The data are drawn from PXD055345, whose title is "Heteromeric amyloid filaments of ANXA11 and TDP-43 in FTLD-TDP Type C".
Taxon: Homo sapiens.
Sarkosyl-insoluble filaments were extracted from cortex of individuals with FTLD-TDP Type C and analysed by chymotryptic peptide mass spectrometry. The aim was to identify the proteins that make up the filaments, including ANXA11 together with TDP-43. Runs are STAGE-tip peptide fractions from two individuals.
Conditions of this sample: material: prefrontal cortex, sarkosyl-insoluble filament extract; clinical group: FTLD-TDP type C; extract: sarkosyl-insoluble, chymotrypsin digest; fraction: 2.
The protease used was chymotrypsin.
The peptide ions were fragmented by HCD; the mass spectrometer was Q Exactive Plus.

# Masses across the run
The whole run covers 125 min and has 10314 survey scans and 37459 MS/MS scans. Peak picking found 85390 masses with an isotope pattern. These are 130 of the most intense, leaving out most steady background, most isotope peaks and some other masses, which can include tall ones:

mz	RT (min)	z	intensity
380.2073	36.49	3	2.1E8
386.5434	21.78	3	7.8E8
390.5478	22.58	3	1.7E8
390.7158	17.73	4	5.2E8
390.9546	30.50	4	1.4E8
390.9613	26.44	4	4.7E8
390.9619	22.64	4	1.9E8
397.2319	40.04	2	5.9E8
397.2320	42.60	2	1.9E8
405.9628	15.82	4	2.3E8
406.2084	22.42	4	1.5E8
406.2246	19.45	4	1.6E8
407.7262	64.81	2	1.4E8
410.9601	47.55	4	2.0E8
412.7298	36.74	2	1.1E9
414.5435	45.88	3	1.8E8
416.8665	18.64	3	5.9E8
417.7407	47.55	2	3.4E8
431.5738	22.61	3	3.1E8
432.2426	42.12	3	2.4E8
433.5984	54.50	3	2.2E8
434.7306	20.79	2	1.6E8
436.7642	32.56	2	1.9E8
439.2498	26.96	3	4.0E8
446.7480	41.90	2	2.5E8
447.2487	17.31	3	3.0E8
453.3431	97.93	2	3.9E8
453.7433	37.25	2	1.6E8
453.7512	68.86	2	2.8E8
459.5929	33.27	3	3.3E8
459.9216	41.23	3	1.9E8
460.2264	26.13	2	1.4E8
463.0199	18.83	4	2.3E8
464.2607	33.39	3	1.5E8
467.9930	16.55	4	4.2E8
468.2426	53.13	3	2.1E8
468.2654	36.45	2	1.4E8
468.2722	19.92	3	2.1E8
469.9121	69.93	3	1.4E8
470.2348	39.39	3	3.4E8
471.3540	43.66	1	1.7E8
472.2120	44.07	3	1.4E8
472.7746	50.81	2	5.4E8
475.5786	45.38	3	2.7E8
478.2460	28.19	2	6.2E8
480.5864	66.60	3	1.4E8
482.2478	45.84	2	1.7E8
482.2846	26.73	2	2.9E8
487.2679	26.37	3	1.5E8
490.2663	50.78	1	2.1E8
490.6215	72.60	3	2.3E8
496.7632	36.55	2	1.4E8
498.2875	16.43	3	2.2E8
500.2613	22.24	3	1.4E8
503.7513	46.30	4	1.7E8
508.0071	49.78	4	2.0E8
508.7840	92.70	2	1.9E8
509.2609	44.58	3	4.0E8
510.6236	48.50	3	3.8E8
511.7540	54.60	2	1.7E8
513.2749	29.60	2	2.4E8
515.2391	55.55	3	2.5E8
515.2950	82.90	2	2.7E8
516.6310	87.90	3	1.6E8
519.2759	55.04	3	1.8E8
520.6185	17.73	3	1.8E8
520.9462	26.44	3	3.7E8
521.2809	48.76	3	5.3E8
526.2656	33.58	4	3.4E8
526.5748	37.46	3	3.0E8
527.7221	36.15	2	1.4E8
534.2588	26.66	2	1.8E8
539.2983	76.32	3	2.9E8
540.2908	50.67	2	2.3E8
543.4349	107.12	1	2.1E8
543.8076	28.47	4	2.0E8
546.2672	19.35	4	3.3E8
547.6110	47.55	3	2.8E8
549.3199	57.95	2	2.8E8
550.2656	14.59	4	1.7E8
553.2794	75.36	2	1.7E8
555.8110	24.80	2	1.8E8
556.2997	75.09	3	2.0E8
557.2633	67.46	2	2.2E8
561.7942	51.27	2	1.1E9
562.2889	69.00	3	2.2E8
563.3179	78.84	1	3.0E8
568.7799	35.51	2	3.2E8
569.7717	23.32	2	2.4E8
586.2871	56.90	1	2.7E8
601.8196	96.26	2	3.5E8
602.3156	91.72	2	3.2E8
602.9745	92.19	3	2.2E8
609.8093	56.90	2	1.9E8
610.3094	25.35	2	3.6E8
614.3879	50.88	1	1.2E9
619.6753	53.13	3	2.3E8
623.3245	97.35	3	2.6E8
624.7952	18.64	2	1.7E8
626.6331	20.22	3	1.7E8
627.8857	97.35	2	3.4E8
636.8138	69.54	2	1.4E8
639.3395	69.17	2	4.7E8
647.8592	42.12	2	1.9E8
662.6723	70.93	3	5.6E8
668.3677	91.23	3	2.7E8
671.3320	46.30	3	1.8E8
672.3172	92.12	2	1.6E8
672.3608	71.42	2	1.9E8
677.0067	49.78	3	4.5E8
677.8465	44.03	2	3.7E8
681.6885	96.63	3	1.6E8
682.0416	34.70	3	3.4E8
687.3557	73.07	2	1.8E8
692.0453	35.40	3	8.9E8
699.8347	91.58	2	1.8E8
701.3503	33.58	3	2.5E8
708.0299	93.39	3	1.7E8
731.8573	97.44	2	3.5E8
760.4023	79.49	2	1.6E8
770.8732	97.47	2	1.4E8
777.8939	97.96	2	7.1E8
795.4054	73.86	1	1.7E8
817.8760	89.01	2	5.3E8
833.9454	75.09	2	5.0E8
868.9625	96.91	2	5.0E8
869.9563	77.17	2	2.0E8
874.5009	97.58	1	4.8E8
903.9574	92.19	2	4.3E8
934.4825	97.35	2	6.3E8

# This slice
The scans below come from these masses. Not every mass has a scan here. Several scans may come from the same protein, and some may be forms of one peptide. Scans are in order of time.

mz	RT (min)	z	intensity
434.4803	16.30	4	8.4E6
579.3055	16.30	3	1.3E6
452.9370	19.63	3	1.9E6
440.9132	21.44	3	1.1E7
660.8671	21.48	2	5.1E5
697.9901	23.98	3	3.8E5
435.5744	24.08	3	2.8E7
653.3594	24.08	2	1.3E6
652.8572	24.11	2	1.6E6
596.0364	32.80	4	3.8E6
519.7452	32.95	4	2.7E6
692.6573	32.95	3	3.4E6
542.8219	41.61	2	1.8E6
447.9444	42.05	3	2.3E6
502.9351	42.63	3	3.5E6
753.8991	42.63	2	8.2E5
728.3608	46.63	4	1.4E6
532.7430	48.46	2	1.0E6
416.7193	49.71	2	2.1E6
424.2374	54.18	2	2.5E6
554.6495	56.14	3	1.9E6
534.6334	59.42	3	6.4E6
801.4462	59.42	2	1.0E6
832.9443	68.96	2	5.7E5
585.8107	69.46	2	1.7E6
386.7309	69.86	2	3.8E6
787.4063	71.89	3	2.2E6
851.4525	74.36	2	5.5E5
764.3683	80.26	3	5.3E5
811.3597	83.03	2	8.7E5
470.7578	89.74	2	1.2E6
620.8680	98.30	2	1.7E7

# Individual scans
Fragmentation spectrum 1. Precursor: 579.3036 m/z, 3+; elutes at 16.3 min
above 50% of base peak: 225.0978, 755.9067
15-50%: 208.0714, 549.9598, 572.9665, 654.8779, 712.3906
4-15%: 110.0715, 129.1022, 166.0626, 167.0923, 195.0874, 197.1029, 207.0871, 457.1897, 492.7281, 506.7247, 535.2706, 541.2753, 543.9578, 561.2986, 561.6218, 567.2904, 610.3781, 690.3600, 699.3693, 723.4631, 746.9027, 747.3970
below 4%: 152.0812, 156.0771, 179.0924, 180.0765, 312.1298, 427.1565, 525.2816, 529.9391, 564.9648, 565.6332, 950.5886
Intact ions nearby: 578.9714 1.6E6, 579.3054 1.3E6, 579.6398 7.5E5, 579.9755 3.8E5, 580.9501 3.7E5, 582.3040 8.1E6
Peaks accounted for: 610.38 -> y5, 723.46 -> y6 +I, 950.59 -> y8 +QV, 654.88 -> y11(2+) +SRD, 712.39 -> y12(2+) +D, 755.91 -> y13(2+) +S, 549.96 -> y14(3+) +H, 225.10 -> b2 +SH, 312.13 -> b3 +S, 427.16 -> b4 +D, 457.19 -> b8(2+), 506.72 -> b9(2+) +V, 746.90 -> y13-H2O(2+), 747.40 -> y13-NH3(2+), 207.09 -> b2-H2O, 197.10 -> a2, 572.97 -> precursor-H2O(3+), 167.09 -> internal GH-CO, 195.09 -> internal GH, 110.07 -> immonium H
Interpretation: SHSDSRDQVIGHRKL isolated at M+1 (confidence 0.99)
From: SURP and G-patch domain-containing protein 2 (SUGP2, Q8IX01)

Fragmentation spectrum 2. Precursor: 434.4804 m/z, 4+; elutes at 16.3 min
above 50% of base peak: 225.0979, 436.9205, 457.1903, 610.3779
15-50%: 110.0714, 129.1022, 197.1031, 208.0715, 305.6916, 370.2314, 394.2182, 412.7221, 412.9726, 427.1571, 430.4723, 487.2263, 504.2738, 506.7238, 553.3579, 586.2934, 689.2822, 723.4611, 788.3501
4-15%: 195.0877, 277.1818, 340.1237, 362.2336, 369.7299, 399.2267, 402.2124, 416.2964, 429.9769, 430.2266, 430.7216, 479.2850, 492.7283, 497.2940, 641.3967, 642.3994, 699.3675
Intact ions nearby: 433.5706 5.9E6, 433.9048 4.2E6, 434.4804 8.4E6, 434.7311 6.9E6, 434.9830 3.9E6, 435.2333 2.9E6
Peaks accounted for: 416.30 -> y3 +RKL, 553.36 -> y4 +H, 277.18 -> y4(2+), 610.38 -> y5 +G, 305.69 -> y5(2+), 723.46 -> y6 +I, 362.23 -> y6(2+), 436.92 -> y11(3+), 504.27 -> y13(3+) +SD, 412.72 -> y14(4+) +H, 225.10 -> b2 +SH, 427.16 -> b4 +SD, 457.19 -> b8(2+), 506.72 -> b9(2+) +V, 197.10 -> a2, 429.98 -> precursor-H2O(4+), 430.23 -> precursor-NH3(4+), 195.09 -> internal GH, 340.12 -> internal HSD, 479.29 -> internal GHRK, 487.23 -> internal SRDQ, 110.07 -> immonium H, 412.97 -> y14(4+) iso1
Interpretation: SHSDSRDQVIGHRKL (confidence 0.99)
From: SURP and G-patch domain-containing protein 2 (SUGP2, Q8IX01)

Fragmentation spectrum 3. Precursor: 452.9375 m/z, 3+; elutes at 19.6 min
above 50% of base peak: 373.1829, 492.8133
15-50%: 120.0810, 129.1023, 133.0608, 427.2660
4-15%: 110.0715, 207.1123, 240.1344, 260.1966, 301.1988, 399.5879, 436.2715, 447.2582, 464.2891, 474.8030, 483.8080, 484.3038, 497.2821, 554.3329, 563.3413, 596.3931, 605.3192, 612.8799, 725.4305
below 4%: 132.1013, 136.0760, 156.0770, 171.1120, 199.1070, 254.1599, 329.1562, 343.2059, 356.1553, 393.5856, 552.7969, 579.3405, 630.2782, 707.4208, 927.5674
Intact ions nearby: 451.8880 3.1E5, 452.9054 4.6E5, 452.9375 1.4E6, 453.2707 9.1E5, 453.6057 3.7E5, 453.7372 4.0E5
Peaks accounted for: 133.06 -> y1 +N, 927.57 -> b8, 464.29 -> b8(2+), 563.34 -> b10(2+) +PT, 612.88 -> b11(2+) +V, 554.33 -> b10-H2O(2+), 447.26 -> precursor-NH3(3+)
Interpretation: RNVSTKKIPTVN (confidence 0.35); something unlisted (confidence 0.65)
From: SURP and G-patch domain-containing protein 2 (SUGP2, Q8IX01), if the peptide is right

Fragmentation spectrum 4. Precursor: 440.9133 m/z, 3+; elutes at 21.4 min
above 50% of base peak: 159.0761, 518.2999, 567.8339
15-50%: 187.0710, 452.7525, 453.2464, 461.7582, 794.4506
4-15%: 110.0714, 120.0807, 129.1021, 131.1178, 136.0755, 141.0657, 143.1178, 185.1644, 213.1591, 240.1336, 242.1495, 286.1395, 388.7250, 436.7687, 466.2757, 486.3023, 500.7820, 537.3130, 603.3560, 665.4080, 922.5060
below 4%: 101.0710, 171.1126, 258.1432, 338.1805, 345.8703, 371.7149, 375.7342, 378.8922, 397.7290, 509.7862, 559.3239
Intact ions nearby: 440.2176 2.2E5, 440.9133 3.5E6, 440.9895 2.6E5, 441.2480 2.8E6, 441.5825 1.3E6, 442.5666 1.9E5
Peaks accounted for: 338.18 -> y2 +RY, 466.28 -> y3 +K, 537.31 -> y4 +A, 665.41 -> y5 +K, 794.45 -> y6 +E, 397.73 -> y6(2+), 922.51 -> y7 +Q, 461.76 -> y7(2+), 518.30 -> y8(2+) +L, 345.87 -> y8(3+), 567.83 -> y9(2+) +V, 378.89 -> y9(3+), 603.36 -> y10(2+) +A, 187.07 -> b2 +DA, 286.14 -> b3 +V, 388.73 -> y6-H2O(2+), 452.75 -> y7-H2O(2+), 453.25 -> y7-NH3(2+), 509.79 -> y8-NH3(2+), 559.32 -> y9-NH3(2+), 159.08 -> a2, 258.14 -> a3, 143.12 -> internal AV-CO, 171.11 -> internal AV, 185.16 -> internal VL-CO, 213.16 -> internal VL, 242.15 -> internal LQ, 101.07 -> immonium Q, 136.08 -> immonium Y
Interpretation: DAVLQEKAKRY (confidence 0.99)
From: SURP and G-patch domain-containing protein 2 (SUGP2, Q8IX01)

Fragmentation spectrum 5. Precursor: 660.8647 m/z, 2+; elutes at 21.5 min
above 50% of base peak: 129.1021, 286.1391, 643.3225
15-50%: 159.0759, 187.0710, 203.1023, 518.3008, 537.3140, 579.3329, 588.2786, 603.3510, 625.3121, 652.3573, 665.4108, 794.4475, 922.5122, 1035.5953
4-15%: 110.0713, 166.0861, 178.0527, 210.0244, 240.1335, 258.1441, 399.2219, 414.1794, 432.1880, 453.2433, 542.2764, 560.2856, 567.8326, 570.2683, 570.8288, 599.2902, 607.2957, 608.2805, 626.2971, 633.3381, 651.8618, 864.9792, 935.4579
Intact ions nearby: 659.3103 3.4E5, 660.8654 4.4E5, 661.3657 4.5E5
Same neutral mass as scan 4, at another charge and at about the same time. The peaks in common include scan 4's b3, y4, y5, y6, y7, y8(2+), y9(2+) and y10(2+).
Peaks accounted for: 537.31 -> y4, 665.41 -> y5 +K, 794.45 -> y6 +E, 922.51 -> y7 +Q, 1035.60 -> y8 +L, 518.30 -> y8(2+), 567.83 -> y9(2+) +V, 603.35 -> y10(2+) +A, 187.07 -> b2 +DA, 286.14 -> b3 +V, 399.22 -> b4 +L, 453.24 -> y7-NH3(2+), 159.08 -> a2, 258.14 -> a3, 651.86 -> precursor-H2O(2+), 652.36 -> precursor-NH3(2+)
Interpretation: DAVLQEKAKRY (confidence 0.99)
From: SURP and G-patch domain-containing protein 2 (SUGP2, Q8IX01)

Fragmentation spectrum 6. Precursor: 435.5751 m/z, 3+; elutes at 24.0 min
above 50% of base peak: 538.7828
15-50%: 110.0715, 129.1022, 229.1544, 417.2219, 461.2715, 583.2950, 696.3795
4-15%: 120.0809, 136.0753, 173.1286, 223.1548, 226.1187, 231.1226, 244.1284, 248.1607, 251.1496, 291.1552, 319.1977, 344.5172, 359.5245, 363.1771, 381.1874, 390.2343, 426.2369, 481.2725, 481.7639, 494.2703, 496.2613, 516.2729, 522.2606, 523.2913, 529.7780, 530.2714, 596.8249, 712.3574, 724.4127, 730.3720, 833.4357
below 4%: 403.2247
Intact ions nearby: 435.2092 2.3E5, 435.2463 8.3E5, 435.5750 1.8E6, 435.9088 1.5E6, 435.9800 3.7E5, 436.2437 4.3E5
Peaks accounted for: 229.15 -> y2 +PL, 724.41 -> y6, 244.13 -> b2 +DK, 381.19 -> b3 +H, 494.27 -> b4 +I, 291.16 -> b5(2+) +S, 481.76 -> b8(2+) +PRQ, 538.78 -> b9(2+) +N, 226.12 -> b2-H2O, 363.18 -> b3-H2O, 529.78 -> b9-H2O(2+), 530.27 -> b9-NH3(2+), 223.15 -> internal HI-CO, 251.15 -> internal HI, 496.26 -> internal PRQN, 110.07 -> immonium H
Interpretation: DKHISPRQNPL (confidence 0.99)
From: Stearoyl-CoA desaturase 5 (SCD5, Q86SK9)

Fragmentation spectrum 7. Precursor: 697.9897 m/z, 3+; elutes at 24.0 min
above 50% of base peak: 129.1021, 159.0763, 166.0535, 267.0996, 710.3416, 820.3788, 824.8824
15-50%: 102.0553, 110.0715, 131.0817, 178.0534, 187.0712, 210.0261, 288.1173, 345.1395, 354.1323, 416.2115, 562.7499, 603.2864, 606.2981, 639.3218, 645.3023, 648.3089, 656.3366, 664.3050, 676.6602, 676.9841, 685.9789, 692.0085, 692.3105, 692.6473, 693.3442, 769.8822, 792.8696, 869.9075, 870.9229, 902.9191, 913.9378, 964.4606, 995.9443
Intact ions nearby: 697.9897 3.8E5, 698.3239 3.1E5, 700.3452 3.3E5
Peaks accounted for: 166.05 -> y1 +M(+15.99), 267.10 -> y2 +T, 354.13 -> y3 +S, 710.34 -> y13(2+), 824.88 -> y15(2+) +ND, 902.92 -> y17(2+) +GV, 995.94 -> y19(2+) +GE, 159.08 -> b2 +TG, 288.12 -> b3 +E, 345.14 -> b4 +G, 820.38 -> b16(2+), 869.91 -> b17(2+) +V, 870.92 -> y17-CH4SO(2+), 664.31 -> b13-NH3(2+), 131.08 -> a2, 692.31 -> precursor-NH3(3+), 187.07 -> internal GE, 102.06 -> immonium E, 110.07 -> immonium H, 692.65 -> precursor-NH3(3+) iso1
Interpretation: TGEGVNDVRKGAC(+57.02)ASHVSTM(+15.99) (confidence 0.99)
From: Drebrin-like protein (DBNL, Q9UJU6)

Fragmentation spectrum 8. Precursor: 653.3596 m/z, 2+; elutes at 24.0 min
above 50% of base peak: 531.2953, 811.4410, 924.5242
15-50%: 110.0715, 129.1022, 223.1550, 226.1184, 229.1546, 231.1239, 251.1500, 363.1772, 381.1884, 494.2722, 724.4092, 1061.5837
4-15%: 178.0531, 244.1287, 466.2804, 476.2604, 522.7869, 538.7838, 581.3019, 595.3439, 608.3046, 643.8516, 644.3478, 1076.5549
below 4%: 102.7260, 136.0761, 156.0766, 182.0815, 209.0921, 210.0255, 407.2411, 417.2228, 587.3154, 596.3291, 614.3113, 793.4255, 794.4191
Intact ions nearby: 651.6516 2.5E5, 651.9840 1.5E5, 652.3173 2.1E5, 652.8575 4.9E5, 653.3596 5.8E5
Peaks accounted for: 229.15 -> y2 +PL, 724.41 -> y6, 811.44 -> y7 +S, 924.52 -> y8 +I, 1061.58 -> y9 +H, 531.30 -> y9(2+), 595.34 -> y10(2+) +K, 244.13 -> b2 +DK, 381.19 -> b3 +H, 494.27 -> b4 +I, 581.30 -> b5 +S, 1076.55 -> b9, 538.78 -> b9(2+), 793.43 -> y7-H2O, 794.42 -> y7-NH3, 522.79 -> y9-NH3(2+), 226.12 -> b2-H2O, 363.18 -> b3-H2O, 476.26 -> b4-H2O, 466.28 -> a4, 643.85 -> precursor-H2O(2+), 644.35 -> precursor-NH3(2+), 223.16 -> internal HI-CO, 251.15 -> internal HI, 110.07 -> immonium H
Interpretation: DKHISPRQNPL isolated at M+1 (confidence 0.99)
From: Stearoyl-CoA desaturase 5 (SCD5, Q86SK9)

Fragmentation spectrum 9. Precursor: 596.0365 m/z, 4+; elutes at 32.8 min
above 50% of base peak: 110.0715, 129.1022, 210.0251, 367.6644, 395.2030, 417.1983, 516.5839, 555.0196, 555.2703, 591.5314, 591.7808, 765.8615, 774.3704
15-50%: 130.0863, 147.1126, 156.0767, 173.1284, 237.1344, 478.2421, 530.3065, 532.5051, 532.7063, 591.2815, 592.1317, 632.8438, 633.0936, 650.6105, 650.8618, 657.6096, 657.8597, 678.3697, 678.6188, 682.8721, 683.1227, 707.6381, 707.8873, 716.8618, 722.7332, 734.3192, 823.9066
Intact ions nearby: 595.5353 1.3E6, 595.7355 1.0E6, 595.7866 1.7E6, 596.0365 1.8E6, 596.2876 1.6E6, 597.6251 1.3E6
Peaks accounted for: 395.20 -> y3 +GRY, 734.32 -> y6 +HSD, 367.66 -> y6(2+), 417.20 -> y7(2+) +V, 716.86 -> b12(2+), 478.24 -> b12(3+), 774.37 -> b13(2+) +D, 516.58 -> b13(3+), 823.91 -> b14(2+) +V, 765.86 -> b13-NH3(2+), 591.28 -> precursor-H2O(4+), 591.53 -> precursor-NH3(4+), 237.13 -> internal VH, 110.07 -> immonium H, 591.78 -> precursor-NH3(4+) iso1
Interpretation: RAVPRSRAEMYDDVHSDGRY isolated at M+1 (confidence 0.60); something unlisted (confidence 0.40)
From: SURP and G-patch domain-containing protein 2 (SUGP2, Q8IX01), if the peptide is right

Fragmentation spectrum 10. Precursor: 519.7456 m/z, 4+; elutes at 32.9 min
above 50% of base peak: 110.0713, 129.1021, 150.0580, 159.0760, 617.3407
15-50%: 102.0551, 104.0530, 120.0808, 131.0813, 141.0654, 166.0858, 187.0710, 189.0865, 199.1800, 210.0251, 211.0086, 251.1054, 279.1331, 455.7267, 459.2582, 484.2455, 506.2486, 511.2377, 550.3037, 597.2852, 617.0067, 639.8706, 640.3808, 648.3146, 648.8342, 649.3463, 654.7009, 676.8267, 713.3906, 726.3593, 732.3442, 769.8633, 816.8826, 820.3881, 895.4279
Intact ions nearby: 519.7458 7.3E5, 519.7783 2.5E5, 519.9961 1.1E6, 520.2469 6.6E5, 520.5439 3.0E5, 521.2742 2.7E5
Relative to scan 7, the neutral mass is about 15.99 Da lighter. Shared peaks include scan 7's b2 and b16(2+). Shifted by that mass, divided by the ion's charge: scan 7's y1 to 150.06, y2 to 251.11, y15(2+) to 816.88.
Peaks accounted for: 150.06 -> y1 +M, 251.11 -> y2 +T, 816.88 -> y15(2+), 159.08 -> b2 +TG, 820.39 -> b16(2+), 141.07 -> b2-H2O, 455.73 -> b9-H2O(2+), 131.08 -> a2, 102.06 -> immonium E, 104.05 -> immonium M, 110.07 -> immonium H
Interpretation: TGEGVNDVRKGAC(+57.02)ASHVSTM (confidence 0.90)
From: Drebrin-like protein (DBNL, Q9UJU6)

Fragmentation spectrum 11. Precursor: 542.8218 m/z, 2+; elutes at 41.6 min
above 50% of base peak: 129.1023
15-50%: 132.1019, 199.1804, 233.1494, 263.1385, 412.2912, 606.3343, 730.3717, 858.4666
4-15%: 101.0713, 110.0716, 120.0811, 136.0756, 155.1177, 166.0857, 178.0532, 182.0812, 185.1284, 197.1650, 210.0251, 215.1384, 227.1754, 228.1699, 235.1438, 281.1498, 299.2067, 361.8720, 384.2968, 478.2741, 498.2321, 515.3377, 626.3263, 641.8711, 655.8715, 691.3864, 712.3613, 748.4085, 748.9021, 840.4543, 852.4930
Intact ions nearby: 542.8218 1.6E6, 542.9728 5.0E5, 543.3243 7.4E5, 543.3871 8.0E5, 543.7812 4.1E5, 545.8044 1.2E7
Peaks accounted for: 132.10 -> y1 +L, 233.15 -> y2 +T, 730.37 -> y8, 858.47 -> y9 +K, 227.18 -> b2 +II, 852.49 -> b9, 215.14 -> y2-H2O, 712.36 -> y8-H2O, 840.45 -> y9-H2O, 199.18 -> a2, 498.23 -> internal PGSGAQ, 101.07 -> immonium Q
Interpretation: IIKPGSGAQTL (confidence 0.90)
From: Neutral amino acid transporter A (SLC1A4, P43007)

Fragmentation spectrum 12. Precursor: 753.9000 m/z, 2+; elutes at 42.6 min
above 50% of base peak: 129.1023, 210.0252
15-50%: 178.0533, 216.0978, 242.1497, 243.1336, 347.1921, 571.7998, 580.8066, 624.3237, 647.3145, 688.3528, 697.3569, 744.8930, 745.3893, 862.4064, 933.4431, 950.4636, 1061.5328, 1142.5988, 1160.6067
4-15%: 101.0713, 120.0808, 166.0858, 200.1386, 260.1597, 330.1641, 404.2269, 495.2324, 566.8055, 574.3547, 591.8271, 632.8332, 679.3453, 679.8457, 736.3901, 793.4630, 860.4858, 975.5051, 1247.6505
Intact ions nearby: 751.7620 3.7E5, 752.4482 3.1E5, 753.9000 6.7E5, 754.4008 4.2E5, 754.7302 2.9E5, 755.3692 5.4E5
Peaks accounted for: 260.16 -> y2 +QL, 347.19 -> y3 +S, 574.35 -> y5 +KV, 860.49 -> y8 +SQA, 975.51 -> y9 +D, 404.23 -> b4, 647.31 -> b6 +QD, 862.41 -> b8 +SQ, 933.44 -> b9 +A, 1061.53 -> b10 +K, 1160.61 -> b11 +V, 580.81 -> b11(2+), 1247.65 -> b12 +S, 624.32 -> b12(2+), 688.35 -> b13(2+) +Q, 242.15 -> y2-H2O, 243.13 -> y2-NH3, 330.16 -> y3-NH3, 1142.60 -> b11-H2O, 571.80 -> b11-H2O(2+), 679.35 -> b13-H2O(2+), 679.85 -> b13-NH3(2+), 744.89 -> precursor-H2O(2+), 745.39 -> precursor-NH3(2+), 200.14 -> internal AK, 216.10 -> internal SQ, 101.07 -> immonium Q, 120.08 -> immonium F
Interpretation: KGFAQDSQAKVSQL (confidence 0.99)
From: C2 calcium-dependent domain-containing protein 4C (C2CD4C, Q8TF44)

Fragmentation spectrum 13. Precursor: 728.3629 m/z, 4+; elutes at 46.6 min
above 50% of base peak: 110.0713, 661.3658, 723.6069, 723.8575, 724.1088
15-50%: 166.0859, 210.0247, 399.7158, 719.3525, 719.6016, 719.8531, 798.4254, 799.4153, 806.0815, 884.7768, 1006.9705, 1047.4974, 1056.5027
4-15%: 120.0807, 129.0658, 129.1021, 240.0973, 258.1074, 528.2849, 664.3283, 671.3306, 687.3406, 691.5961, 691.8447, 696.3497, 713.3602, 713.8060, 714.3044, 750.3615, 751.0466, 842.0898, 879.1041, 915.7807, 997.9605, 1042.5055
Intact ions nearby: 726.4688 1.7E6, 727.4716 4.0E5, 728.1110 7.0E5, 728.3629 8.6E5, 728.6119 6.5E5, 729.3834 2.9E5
Peaks accounted for: 166.09 -> y1 +F, 661.37 -> y5, 798.43 -> y6 +H, 399.72 -> y6(2+), 528.28 -> y9(2+) +SAV, 842.09 -> y21(3+), 884.78 -> y22(3+) +Q, 258.11 -> b2 +EQ, 1006.97 -> b17(2+), 1056.50 -> b18(2+) +V, 750.36 -> b19(3+) +H, 240.10 -> b2-H2O, 997.96 -> b17-H2O(2+), 1047.50 -> b18-H2O(2+), 723.61 -> precursor-H2O(4+), 723.86 -> precursor-NH3(4+), 110.07 -> immonium H, 120.08 -> immonium F, 724.11 -> precursor-NH3(4+) iso1
Interpretation: EQQQEVVSRNRNEQESAVHPREIF isolated at M+1 (confidence 0.90)
From: Drebrin-like protein (DBNL, Q9UJU6)

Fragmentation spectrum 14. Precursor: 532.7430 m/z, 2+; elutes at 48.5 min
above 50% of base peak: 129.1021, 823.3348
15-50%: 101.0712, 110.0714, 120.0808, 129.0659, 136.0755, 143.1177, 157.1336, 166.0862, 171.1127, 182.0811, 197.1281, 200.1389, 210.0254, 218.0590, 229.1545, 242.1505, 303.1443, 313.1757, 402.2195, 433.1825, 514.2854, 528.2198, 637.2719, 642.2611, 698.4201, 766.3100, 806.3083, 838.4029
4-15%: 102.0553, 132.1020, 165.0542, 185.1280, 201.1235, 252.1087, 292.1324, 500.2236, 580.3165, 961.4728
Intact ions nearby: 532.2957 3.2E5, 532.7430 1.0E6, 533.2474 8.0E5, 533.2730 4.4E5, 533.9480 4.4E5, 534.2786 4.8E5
Peaks accounted for: 182.08 -> y1 +Y, 433.18 -> y3 +HN, 637.27 -> y5 +GF, 766.31 -> y6 +E, 823.33 -> y7 +G, 129.07 -> b2 +GA, 242.15 -> b3 +I, 806.31 -> y7-NH3, 101.07 -> a2, 102.06 -> immonium E, 110.07 -> immonium H, 120.08 -> immonium F, 136.08 -> immonium Y
Interpretation: GAIGEGFHNY (confidence 0.99)
From: Stearoyl-CoA desaturase 5 (SCD5, Q86SK9)

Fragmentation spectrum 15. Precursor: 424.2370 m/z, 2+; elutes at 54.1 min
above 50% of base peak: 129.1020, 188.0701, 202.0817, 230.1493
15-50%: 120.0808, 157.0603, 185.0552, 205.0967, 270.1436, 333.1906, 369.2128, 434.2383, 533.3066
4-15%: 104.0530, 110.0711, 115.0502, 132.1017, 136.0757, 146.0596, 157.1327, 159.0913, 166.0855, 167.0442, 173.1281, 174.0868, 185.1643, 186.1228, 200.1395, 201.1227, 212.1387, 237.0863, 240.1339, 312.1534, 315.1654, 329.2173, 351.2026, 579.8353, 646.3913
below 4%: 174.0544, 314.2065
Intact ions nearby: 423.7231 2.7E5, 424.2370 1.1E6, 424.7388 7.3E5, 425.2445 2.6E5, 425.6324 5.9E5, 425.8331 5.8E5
Peaks accounted for: 205.10 -> y1 +W, 333.19 -> y2 +K, 434.24 -> y3 +T, 533.31 -> y4 +V, 646.39 -> y5 +L, 202.08 -> b2 +SN, 315.17 -> b3 +L, 185.06 -> b2-NH3, 174.09 -> a2, 314.21 -> internal LVT, 329.22 -> internal VTK, 159.09 -> immonium W
Interpretation: SNLVTKW (confidence 0.95)
From: Epimerase family protein SDR39U1 (SDR39U1, Q9NRG7)

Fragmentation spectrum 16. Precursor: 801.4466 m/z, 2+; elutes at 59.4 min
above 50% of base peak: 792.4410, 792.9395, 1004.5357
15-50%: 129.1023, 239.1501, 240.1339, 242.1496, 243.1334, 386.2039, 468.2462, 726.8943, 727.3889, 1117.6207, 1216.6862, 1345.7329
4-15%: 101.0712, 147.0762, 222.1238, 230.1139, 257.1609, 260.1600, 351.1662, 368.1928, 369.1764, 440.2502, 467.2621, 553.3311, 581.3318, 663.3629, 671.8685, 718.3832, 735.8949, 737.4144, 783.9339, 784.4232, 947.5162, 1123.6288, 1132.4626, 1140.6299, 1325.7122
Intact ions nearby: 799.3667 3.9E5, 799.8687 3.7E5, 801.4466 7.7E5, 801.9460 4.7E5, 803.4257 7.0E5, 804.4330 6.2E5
Peaks accounted for: 260.16 -> y2 +QL, 947.52 -> y8, 1004.54 -> y9 +G, 1117.62 -> y10 +I, 1216.69 -> y11 +V, 1345.73 -> y12 +E, 737.41 -> y13(2+) +K, 257.16 -> b2 +QK, 386.20 -> b3 +E, 1140.63 -> b10, 671.87 -> b12(2+) +TT, 735.89 -> b13(2+) +Q, 242.15 -> y2-H2O, 243.13 -> y2-NH3, 239.15 -> b2-H2O, 240.13 -> b2-NH3, 368.19 -> b3-H2O, 369.18 -> b3-NH3, 467.26 -> b4-H2O, 468.25 -> b4-NH3, 581.33 -> b5-NH3, 1325.71 -> b12-NH3, 663.36 -> b12-NH3(2+), 726.89 -> b13-H2O(2+), 727.39 -> b13-NH3(2+), 101.07 -> a1, 792.44 -> precursor-H2O(2+), 792.94 -> precursor-NH3(2+), 230.11 -> internal TQ
Interpretation: QKEVIGSRLETTQL (confidence 0.99)
From: Epimerase family protein SDR39U1 (SDR39U1, Q9NRG7)

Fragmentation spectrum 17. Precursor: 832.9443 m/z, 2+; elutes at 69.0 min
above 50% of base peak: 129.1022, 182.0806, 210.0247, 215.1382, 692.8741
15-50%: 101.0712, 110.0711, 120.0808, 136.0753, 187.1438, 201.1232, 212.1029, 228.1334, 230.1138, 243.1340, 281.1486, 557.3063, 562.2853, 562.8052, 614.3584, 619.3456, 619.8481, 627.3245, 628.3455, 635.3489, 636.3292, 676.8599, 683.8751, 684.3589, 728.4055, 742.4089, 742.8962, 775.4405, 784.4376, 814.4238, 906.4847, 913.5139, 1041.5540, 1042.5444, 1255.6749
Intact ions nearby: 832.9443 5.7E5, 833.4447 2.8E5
Peaks accounted for: 182.08 -> y1 +Y, 281.15 -> y2 +V, 775.44 -> y13(2+), 557.31 -> b5, 913.51 -> b8 +KEV, 1041.55 -> b9 +Q, 628.35 -> b11(2+) +TI, 692.87 -> b12(2+) +E, 742.41 -> b13(2+) +V, 562.81 -> b10-H2O(2+), 619.35 -> b11-H2O(2+), 619.85 -> b11-NH3(2+), 683.88 -> b12-H2O(2+), 684.36 -> b12-NH3(2+), 201.12 -> a2, 187.14 -> internal TI-CO, 212.10 -> internal QT-H2O, 215.14 -> internal TI, 228.13 -> internal VQ, 230.11 -> internal QT, 243.13 -> internal IE, 101.07 -> immonium Q, 136.08 -> immonium Y
Interpretation: DLRTAKEVQTIEVY (confidence 0.98)
From: THO complex subunit 6 (THOC6, Q86W42)

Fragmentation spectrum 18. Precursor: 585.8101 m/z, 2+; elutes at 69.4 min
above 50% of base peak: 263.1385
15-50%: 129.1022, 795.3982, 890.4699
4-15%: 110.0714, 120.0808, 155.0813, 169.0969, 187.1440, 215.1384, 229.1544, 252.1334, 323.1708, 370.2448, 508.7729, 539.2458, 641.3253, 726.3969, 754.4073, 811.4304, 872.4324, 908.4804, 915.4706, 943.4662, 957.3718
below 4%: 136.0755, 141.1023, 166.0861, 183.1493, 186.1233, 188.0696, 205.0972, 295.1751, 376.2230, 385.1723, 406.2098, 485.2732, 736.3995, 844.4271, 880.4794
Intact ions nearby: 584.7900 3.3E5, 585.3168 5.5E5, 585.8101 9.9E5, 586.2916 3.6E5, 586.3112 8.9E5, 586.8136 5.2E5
Peaks accounted for: 166.09 -> y1 +F, 263.14 -> y2 +P, 376.22 -> y3 +I, 508.77 -> y10(2+), 155.08 -> b2 +PG, 252.13 -> b3 +P, 323.17 -> b4 +A, 539.25 -> b6 +TD, 795.40 -> b9 +AGK, 908.48 -> b10 +I, 406.21 -> b5-H2O, 890.47 -> b10-H2O, 295.18 -> a4, 141.10 -> internal PA-CO, 169.10 -> internal PA, 186.12 -> internal GK, 370.24 -> internal AGKI, 385.17 -> internal PATD, 120.08 -> immonium F
Interpretation: PGPATDAGKIPF (confidence 0.99)
From: Stearoyl-CoA desaturase 5 (SCD5, Q86SK9)

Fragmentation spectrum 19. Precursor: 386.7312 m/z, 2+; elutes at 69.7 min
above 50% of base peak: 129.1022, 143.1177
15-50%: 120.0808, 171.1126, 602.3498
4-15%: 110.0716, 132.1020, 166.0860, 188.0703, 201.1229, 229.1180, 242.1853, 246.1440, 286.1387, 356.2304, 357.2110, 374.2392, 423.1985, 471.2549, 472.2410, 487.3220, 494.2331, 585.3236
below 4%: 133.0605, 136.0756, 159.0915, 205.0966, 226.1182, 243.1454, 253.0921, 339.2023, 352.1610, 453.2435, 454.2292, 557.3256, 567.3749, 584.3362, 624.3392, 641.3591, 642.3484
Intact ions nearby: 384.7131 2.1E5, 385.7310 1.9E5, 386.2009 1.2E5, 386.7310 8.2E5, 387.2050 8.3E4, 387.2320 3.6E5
Peaks accounted for: 132.10 -> y1 +L, 246.14 -> y2 +N, 374.24 -> y3 +K, 487.32 -> y4 +L, 602.35 -> y5 +D, 171.11 -> b2 +GL, 286.14 -> b3 +D, 641.36 -> b6 +LKN, 229.12 -> y2-NH3, 356.23 -> y3-H2O, 357.21 -> y3-NH3, 584.34 -> y5-H2O, 585.32 -> y5-NH3, 624.34 -> b6-NH3, 143.12 -> a2, 242.19 -> internal LK, 243.15 -> internal KN, 471.25 -> internal DLKN
Interpretation: GLDLKNL (confidence 0.90)
From: SURP and G-patch domain-containing protein 2 (SUGP2, Q8IX01)

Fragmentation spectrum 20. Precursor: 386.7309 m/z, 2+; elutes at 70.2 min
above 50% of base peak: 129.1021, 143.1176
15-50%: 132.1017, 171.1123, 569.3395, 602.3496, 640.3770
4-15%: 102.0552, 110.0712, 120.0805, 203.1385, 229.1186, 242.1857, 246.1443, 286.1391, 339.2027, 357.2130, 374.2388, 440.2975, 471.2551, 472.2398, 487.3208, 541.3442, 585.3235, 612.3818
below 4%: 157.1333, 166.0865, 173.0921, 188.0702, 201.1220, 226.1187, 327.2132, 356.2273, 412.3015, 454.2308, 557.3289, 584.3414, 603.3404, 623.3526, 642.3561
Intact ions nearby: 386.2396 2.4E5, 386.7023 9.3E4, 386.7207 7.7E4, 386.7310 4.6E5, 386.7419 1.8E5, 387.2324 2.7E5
The same precursor as scan 19. The peaks in common include scan 19's b2, b3, y1, y2, y3, y4 and y5.
Peaks accounted for: 132.10 -> y1 +L, 246.14 -> y2 +N, 374.24 -> y3 +K, 487.32 -> y4 +L, 602.35 -> y5 +D, 171.11 -> b2 +GL, 286.14 -> b3 +D, 229.12 -> y2-NH3, 356.23 -> y3-H2O, 357.21 -> y3-NH3, 584.34 -> y5-H2O, 585.32 -> y5-NH3, 623.35 -> b6-H2O, 143.12 -> a2, 242.19 -> internal LK, 471.26 -> internal DLKN
Interpretation: GLDLKNL (confidence 0.95)
From: SURP and G-patch domain-containing protein 2 (SUGP2, Q8IX01)

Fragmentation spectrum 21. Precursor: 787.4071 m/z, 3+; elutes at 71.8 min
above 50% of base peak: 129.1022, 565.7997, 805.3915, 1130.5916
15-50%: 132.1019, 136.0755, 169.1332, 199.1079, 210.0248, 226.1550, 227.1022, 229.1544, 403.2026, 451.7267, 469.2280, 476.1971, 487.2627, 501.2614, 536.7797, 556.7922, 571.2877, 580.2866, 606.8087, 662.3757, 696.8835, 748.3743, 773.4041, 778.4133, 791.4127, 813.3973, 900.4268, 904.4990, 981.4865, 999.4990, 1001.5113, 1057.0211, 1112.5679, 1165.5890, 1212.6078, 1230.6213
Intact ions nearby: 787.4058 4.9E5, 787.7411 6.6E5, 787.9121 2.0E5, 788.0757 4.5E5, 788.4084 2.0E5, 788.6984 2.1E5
Peaks accounted for: 132.10 -> y1 +L, 662.38 -> y6, 791.41 -> y7 +E, 904.50 -> y8 +L, 1130.59 -> y10 +PE, 565.80 -> y10(2+), 778.41 -> y15(2+), 580.29 -> b5, 748.37 -> b7 +PA, 805.39 -> b8 +G, 403.20 -> b8(2+), 451.73 -> b9(2+) +P, 1001.51 -> b10 +V, 501.26 -> b10(2+), 536.78 -> b11(2+) +A, 1230.62 -> b13 +SA, 773.40 -> y7-H2O, 556.79 -> y10-H2O(2+), 571.29 -> b12-H2O(2+), 1212.61 -> b13-H2O, 606.81 -> b13-H2O(2+), 1057.02 -> b21-NH3(2+), 199.11 -> internal PE-CO, 227.10 -> internal PE, 469.23 -> internal PELE
Interpretation: VTHQNPAGPVASAPELESKESVL (confidence 0.99)
From: Neutral amino acid transporter A (SLC1A4, P43007)

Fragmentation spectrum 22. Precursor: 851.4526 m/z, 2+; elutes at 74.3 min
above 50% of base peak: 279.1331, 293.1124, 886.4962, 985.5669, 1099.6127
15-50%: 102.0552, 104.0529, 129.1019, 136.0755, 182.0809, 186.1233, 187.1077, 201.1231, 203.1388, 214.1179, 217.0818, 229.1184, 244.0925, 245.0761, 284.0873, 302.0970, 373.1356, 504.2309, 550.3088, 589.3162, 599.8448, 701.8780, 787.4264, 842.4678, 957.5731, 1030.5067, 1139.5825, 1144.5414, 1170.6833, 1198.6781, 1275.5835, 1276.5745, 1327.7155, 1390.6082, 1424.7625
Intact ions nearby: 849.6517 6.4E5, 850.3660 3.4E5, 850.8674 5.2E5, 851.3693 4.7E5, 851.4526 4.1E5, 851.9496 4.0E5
Peaks accounted for: 203.14 -> y2 +AL, 504.23 -> y5 +EGD, 787.43 -> b7, 886.50 -> b8 +V, 985.57 -> b9 +V, 1099.61 -> b10 +N, 550.31 -> b10(2+), 1198.68 -> b11 +V, 599.84 -> b11(2+), 1327.72 -> b12 +E, 957.57 -> a9, 1170.68 -> a11, 244.09 -> internal GDA, 284.09 -> internal EGD-H2O, 302.10 -> internal EGD, 373.14 -> internal EGDA, 102.06 -> immonium E
Interpretation: IVDRTTTVVNVEGDAL (confidence 0.90)
From: Neutral amino acid transporter A (SLC1A4, P43007)

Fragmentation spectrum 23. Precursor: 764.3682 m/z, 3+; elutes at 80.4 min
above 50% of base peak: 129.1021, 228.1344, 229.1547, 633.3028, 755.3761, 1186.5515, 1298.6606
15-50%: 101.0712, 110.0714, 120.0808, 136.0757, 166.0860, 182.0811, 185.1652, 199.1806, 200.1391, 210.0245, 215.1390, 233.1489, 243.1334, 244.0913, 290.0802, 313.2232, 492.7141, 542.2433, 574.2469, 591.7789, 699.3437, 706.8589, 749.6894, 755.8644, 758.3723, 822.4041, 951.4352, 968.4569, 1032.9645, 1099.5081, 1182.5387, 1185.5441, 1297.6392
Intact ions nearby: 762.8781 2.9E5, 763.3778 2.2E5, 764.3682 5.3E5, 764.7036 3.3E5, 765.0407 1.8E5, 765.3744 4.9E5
Peaks accounted for: 233.15 -> y2 +TL, 633.30 -> y10(2+), 758.37 -> y12(2+) +HL, 1186.55 -> b9, 215.14 -> y2-H2O, 101.07 -> immonium Q, 110.07 -> immonium H
Interpretation: KC(+57.02)TKEEHLC(+57.02)TQRMLDQTL (confidence 0.60); something unlisted (confidence 0.40)
From: Isoform 2 of Tropomyosin alpha-3 chain (TPM3, P06753-2), if the peptide is right

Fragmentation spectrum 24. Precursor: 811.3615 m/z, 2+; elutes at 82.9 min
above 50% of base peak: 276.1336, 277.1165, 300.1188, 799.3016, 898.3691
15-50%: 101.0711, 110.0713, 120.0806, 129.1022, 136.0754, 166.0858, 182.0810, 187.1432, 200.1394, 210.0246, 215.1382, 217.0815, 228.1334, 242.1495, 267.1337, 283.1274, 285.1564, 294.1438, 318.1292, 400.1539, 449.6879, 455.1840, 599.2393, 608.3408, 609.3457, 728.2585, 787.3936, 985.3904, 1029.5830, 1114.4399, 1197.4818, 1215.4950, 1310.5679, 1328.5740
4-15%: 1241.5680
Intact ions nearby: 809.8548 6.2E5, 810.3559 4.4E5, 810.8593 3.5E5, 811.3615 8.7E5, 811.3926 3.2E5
Peaks accounted for: 166.09 -> y1 +F, 294.14 -> y2 +Q, 728.26 -> b7, 799.30 -> b8 +A, 400.15 -> b8(2+), 898.37 -> b9 +V, 449.69 -> b9(2+), 1114.44 -> b11 +SE, 1215.50 -> b12 +T, 1328.57 -> b13 +L, 276.13 -> y2-H2O, 277.12 -> y2-NH3, 1197.48 -> b12-H2O, 599.24 -> b12-H2O(2+), 1310.57 -> b13-H2O, 187.14 -> internal TL-CO, 215.14 -> internal TL, 217.08 -> internal SE, 242.15 -> internal LQ, 300.12 -> internal SET-H2O, 318.13 -> internal SET, 101.07 -> immonium Q, 110.07 -> immonium H, 120.08 -> immonium F
Interpretation: HMDASGEAVSETLQF (confidence 0.99)
From: SURP and G-patch domain-containing protein 2 (SUGP2, Q8IX01)

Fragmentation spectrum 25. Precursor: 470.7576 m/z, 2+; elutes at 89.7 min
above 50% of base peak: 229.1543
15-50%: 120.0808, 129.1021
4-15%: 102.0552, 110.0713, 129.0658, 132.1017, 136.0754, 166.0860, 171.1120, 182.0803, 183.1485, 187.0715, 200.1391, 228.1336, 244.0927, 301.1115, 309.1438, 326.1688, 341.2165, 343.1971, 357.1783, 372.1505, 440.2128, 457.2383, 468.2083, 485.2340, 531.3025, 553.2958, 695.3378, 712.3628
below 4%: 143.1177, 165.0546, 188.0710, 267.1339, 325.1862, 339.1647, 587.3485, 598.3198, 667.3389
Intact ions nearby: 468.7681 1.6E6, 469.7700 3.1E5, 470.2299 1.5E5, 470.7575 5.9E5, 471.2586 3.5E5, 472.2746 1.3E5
Peaks accounted for: 132.10 -> y1 +L, 229.15 -> y2 +P, 343.20 -> y3 +N, 129.07 -> b2 +AG, 372.15 -> b4 +EN, 485.23 -> b5 +I, 598.32 -> b6 +L, 712.36 -> b7 +N, 325.19 -> y3-H2O, 326.17 -> y3-NH3, 468.21 -> b5-NH3, 695.34 -> b7-NH3, 457.24 -> a5, 187.07 -> internal GE, 200.14 -> internal NI-CO, 228.13 -> internal NI, 244.09 -> internal EN, 301.11 -> internal GEN, 339.16 -> internal ENI-H2O, 341.22 -> internal NIL, 357.18 -> internal ENI, 102.06 -> immonium E
Interpretation: AGENILNPL (confidence 0.98)
From: Epimerase family protein SDR39U1 (SDR39U1, Q9NRG7)

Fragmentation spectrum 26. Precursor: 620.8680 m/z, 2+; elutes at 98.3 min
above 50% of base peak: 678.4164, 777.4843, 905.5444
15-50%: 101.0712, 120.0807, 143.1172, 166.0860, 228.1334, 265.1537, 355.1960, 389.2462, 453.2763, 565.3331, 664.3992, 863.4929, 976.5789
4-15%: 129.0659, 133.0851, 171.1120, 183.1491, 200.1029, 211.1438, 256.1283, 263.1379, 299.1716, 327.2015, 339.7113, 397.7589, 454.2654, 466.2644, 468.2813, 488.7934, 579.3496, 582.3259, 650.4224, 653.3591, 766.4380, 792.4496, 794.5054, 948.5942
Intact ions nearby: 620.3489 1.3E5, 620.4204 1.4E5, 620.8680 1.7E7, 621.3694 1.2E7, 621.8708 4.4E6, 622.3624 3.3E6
Peaks accounted for: 166.09 -> y1 +F, 265.15 -> y2 +V, 211.14 -> b2 +IP, 579.35 -> b6, 678.42 -> b7 +V, 777.48 -> b8 +V, 905.54 -> b9 +Q, 976.58 -> b10 +A, 183.15 -> a2, 650.42 -> a7, 143.12 -> internal AV-CO, 171.11 -> internal AV, 200.10 -> internal QA, 228.13 -> internal VQ, 256.13 -> internal PSA, 299.17 -> internal VQA, 327.20 -> internal VVQ, 355.20 -> internal PSAV, 454.27 -> internal PSAVV, 466.26 -> internal PLPSA, 565.33 -> internal PLPSAV, 582.33 -> internal PSAVVQ, 101.07 -> immonium Q, 120.08 -> immonium F
Interpretation: IPLPSAVVQAVF (confidence 0.99)
From: Epimerase family protein SDR39U1 (SDR39U1, Q9NRG7)

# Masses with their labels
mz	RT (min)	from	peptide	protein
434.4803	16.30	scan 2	SHSDSRDQVIGHRKL	SUGP2
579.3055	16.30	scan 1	SHSDSRDQVIGHRKL isolated at M+1	SUGP2
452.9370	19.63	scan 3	RNVSTKKIPTVN (only a guess)	SUGP2, if the peptide is right
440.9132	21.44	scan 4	DAVLQEKAKRY	SUGP2
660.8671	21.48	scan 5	DAVLQEKAKRY	SUGP2
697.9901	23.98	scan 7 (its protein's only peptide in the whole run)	TGEGVNDVRKGAC(+57.02)ASHVSTM(+15.99)	DBNL (rests on one peptide)
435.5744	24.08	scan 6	DKHISPRQNPL	SCD5
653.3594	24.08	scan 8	DKHISPRQNPL isolated at M+1	SCD5
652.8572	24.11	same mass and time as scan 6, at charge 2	DKHISPRQNPL	SCD5
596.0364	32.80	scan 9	RAVPRSRAEMYDDVHSDGRY isolated at M+1 (uncertain)	SUGP2, if the peptide is right
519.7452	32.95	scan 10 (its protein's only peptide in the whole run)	TGEGVNDVRKGAC(+57.02)ASHVSTM	DBNL (rests on one peptide)
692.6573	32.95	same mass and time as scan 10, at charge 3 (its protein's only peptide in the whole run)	TGEGVNDVRKGAC(+57.02)ASHVSTM	DBNL (rests on one peptide)
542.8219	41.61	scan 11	IIKPGSGAQTL	SLC1A4
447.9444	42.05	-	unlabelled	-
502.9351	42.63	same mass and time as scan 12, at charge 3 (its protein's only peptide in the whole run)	KGFAQDSQAKVSQL	C2CD4C (rests on one peptide)
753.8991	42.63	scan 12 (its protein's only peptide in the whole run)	KGFAQDSQAKVSQL	C2CD4C (rests on one peptide)
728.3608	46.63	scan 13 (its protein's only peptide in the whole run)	EQQQEVVSRNRNEQESAVHPREIF isolated at M+1	DBNL (rests on one peptide)
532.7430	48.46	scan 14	GAIGEGFHNY	SCD5
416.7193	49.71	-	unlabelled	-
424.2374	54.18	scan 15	SNLVTKW	SDR39U1
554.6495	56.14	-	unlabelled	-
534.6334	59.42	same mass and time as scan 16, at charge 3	QKEVIGSRLETTQL	SDR39U1
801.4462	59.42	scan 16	QKEVIGSRLETTQL	SDR39U1
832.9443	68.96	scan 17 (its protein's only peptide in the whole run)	DLRTAKEVQTIEVY	THOC6 (rests on one peptide)
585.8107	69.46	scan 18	PGPATDAGKIPF	SCD5
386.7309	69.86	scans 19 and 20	GLDLKNL	SUGP2
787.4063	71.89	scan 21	VTHQNPAGPVASAPELESKESVL	SLC1A4
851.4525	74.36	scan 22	IVDRTTTVVNVEGDAL	SLC1A4
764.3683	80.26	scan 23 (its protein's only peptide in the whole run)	KC(+57.02)TKEEHLC(+57.02)TQRMLDQTL (uncertain)	TPM3, if the peptide is right (rests on one peptide)
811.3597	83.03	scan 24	HMDASGEAVSETLQF	SUGP2
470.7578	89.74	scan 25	AGENILNPL	SDR39U1
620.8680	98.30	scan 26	IPLPSAVVQAVF	SDR39U1

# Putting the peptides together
- Scans 1, 2, 4, 5, 19, 20 and 24: 4 peptides of SURP and G-patch domain-containing protein 2 (SUGP2, Q8IX01). These scans cover residues 12-37, 114-128 and 301-307 of its 1082 residues. Scans 3 and 9 may belong here too.
- Scans 6, 8, 14 and 18: 3 peptides of Stearoyl-CoA desaturase 5 (SCD5, Q86SK9). These scans cover residues 2-13, 251-261 and 265-274 of its 330 residues.
- Scans 7, 10 and 13: 2 peptides of Drebrin-like protein (DBNL, Q9UJU6). These scans cover residues 85-104 and 238-261 of its 430 residues.
- Scans 11, 21 and 22: 3 peptides of Neutral amino acid transporter A (SLC1A4, P43007). These scans cover residues 138-148, 454-469 and 510-532 of its 532 residues.
- Scans 15, 16, 25 and 26: 4 peptides of Epimerase family protein SDR39U1 (SDR39U1, Q9NRG7). These scans cover residues 59-67, 75-88, 133-139 and 242-253 of its 293 residues.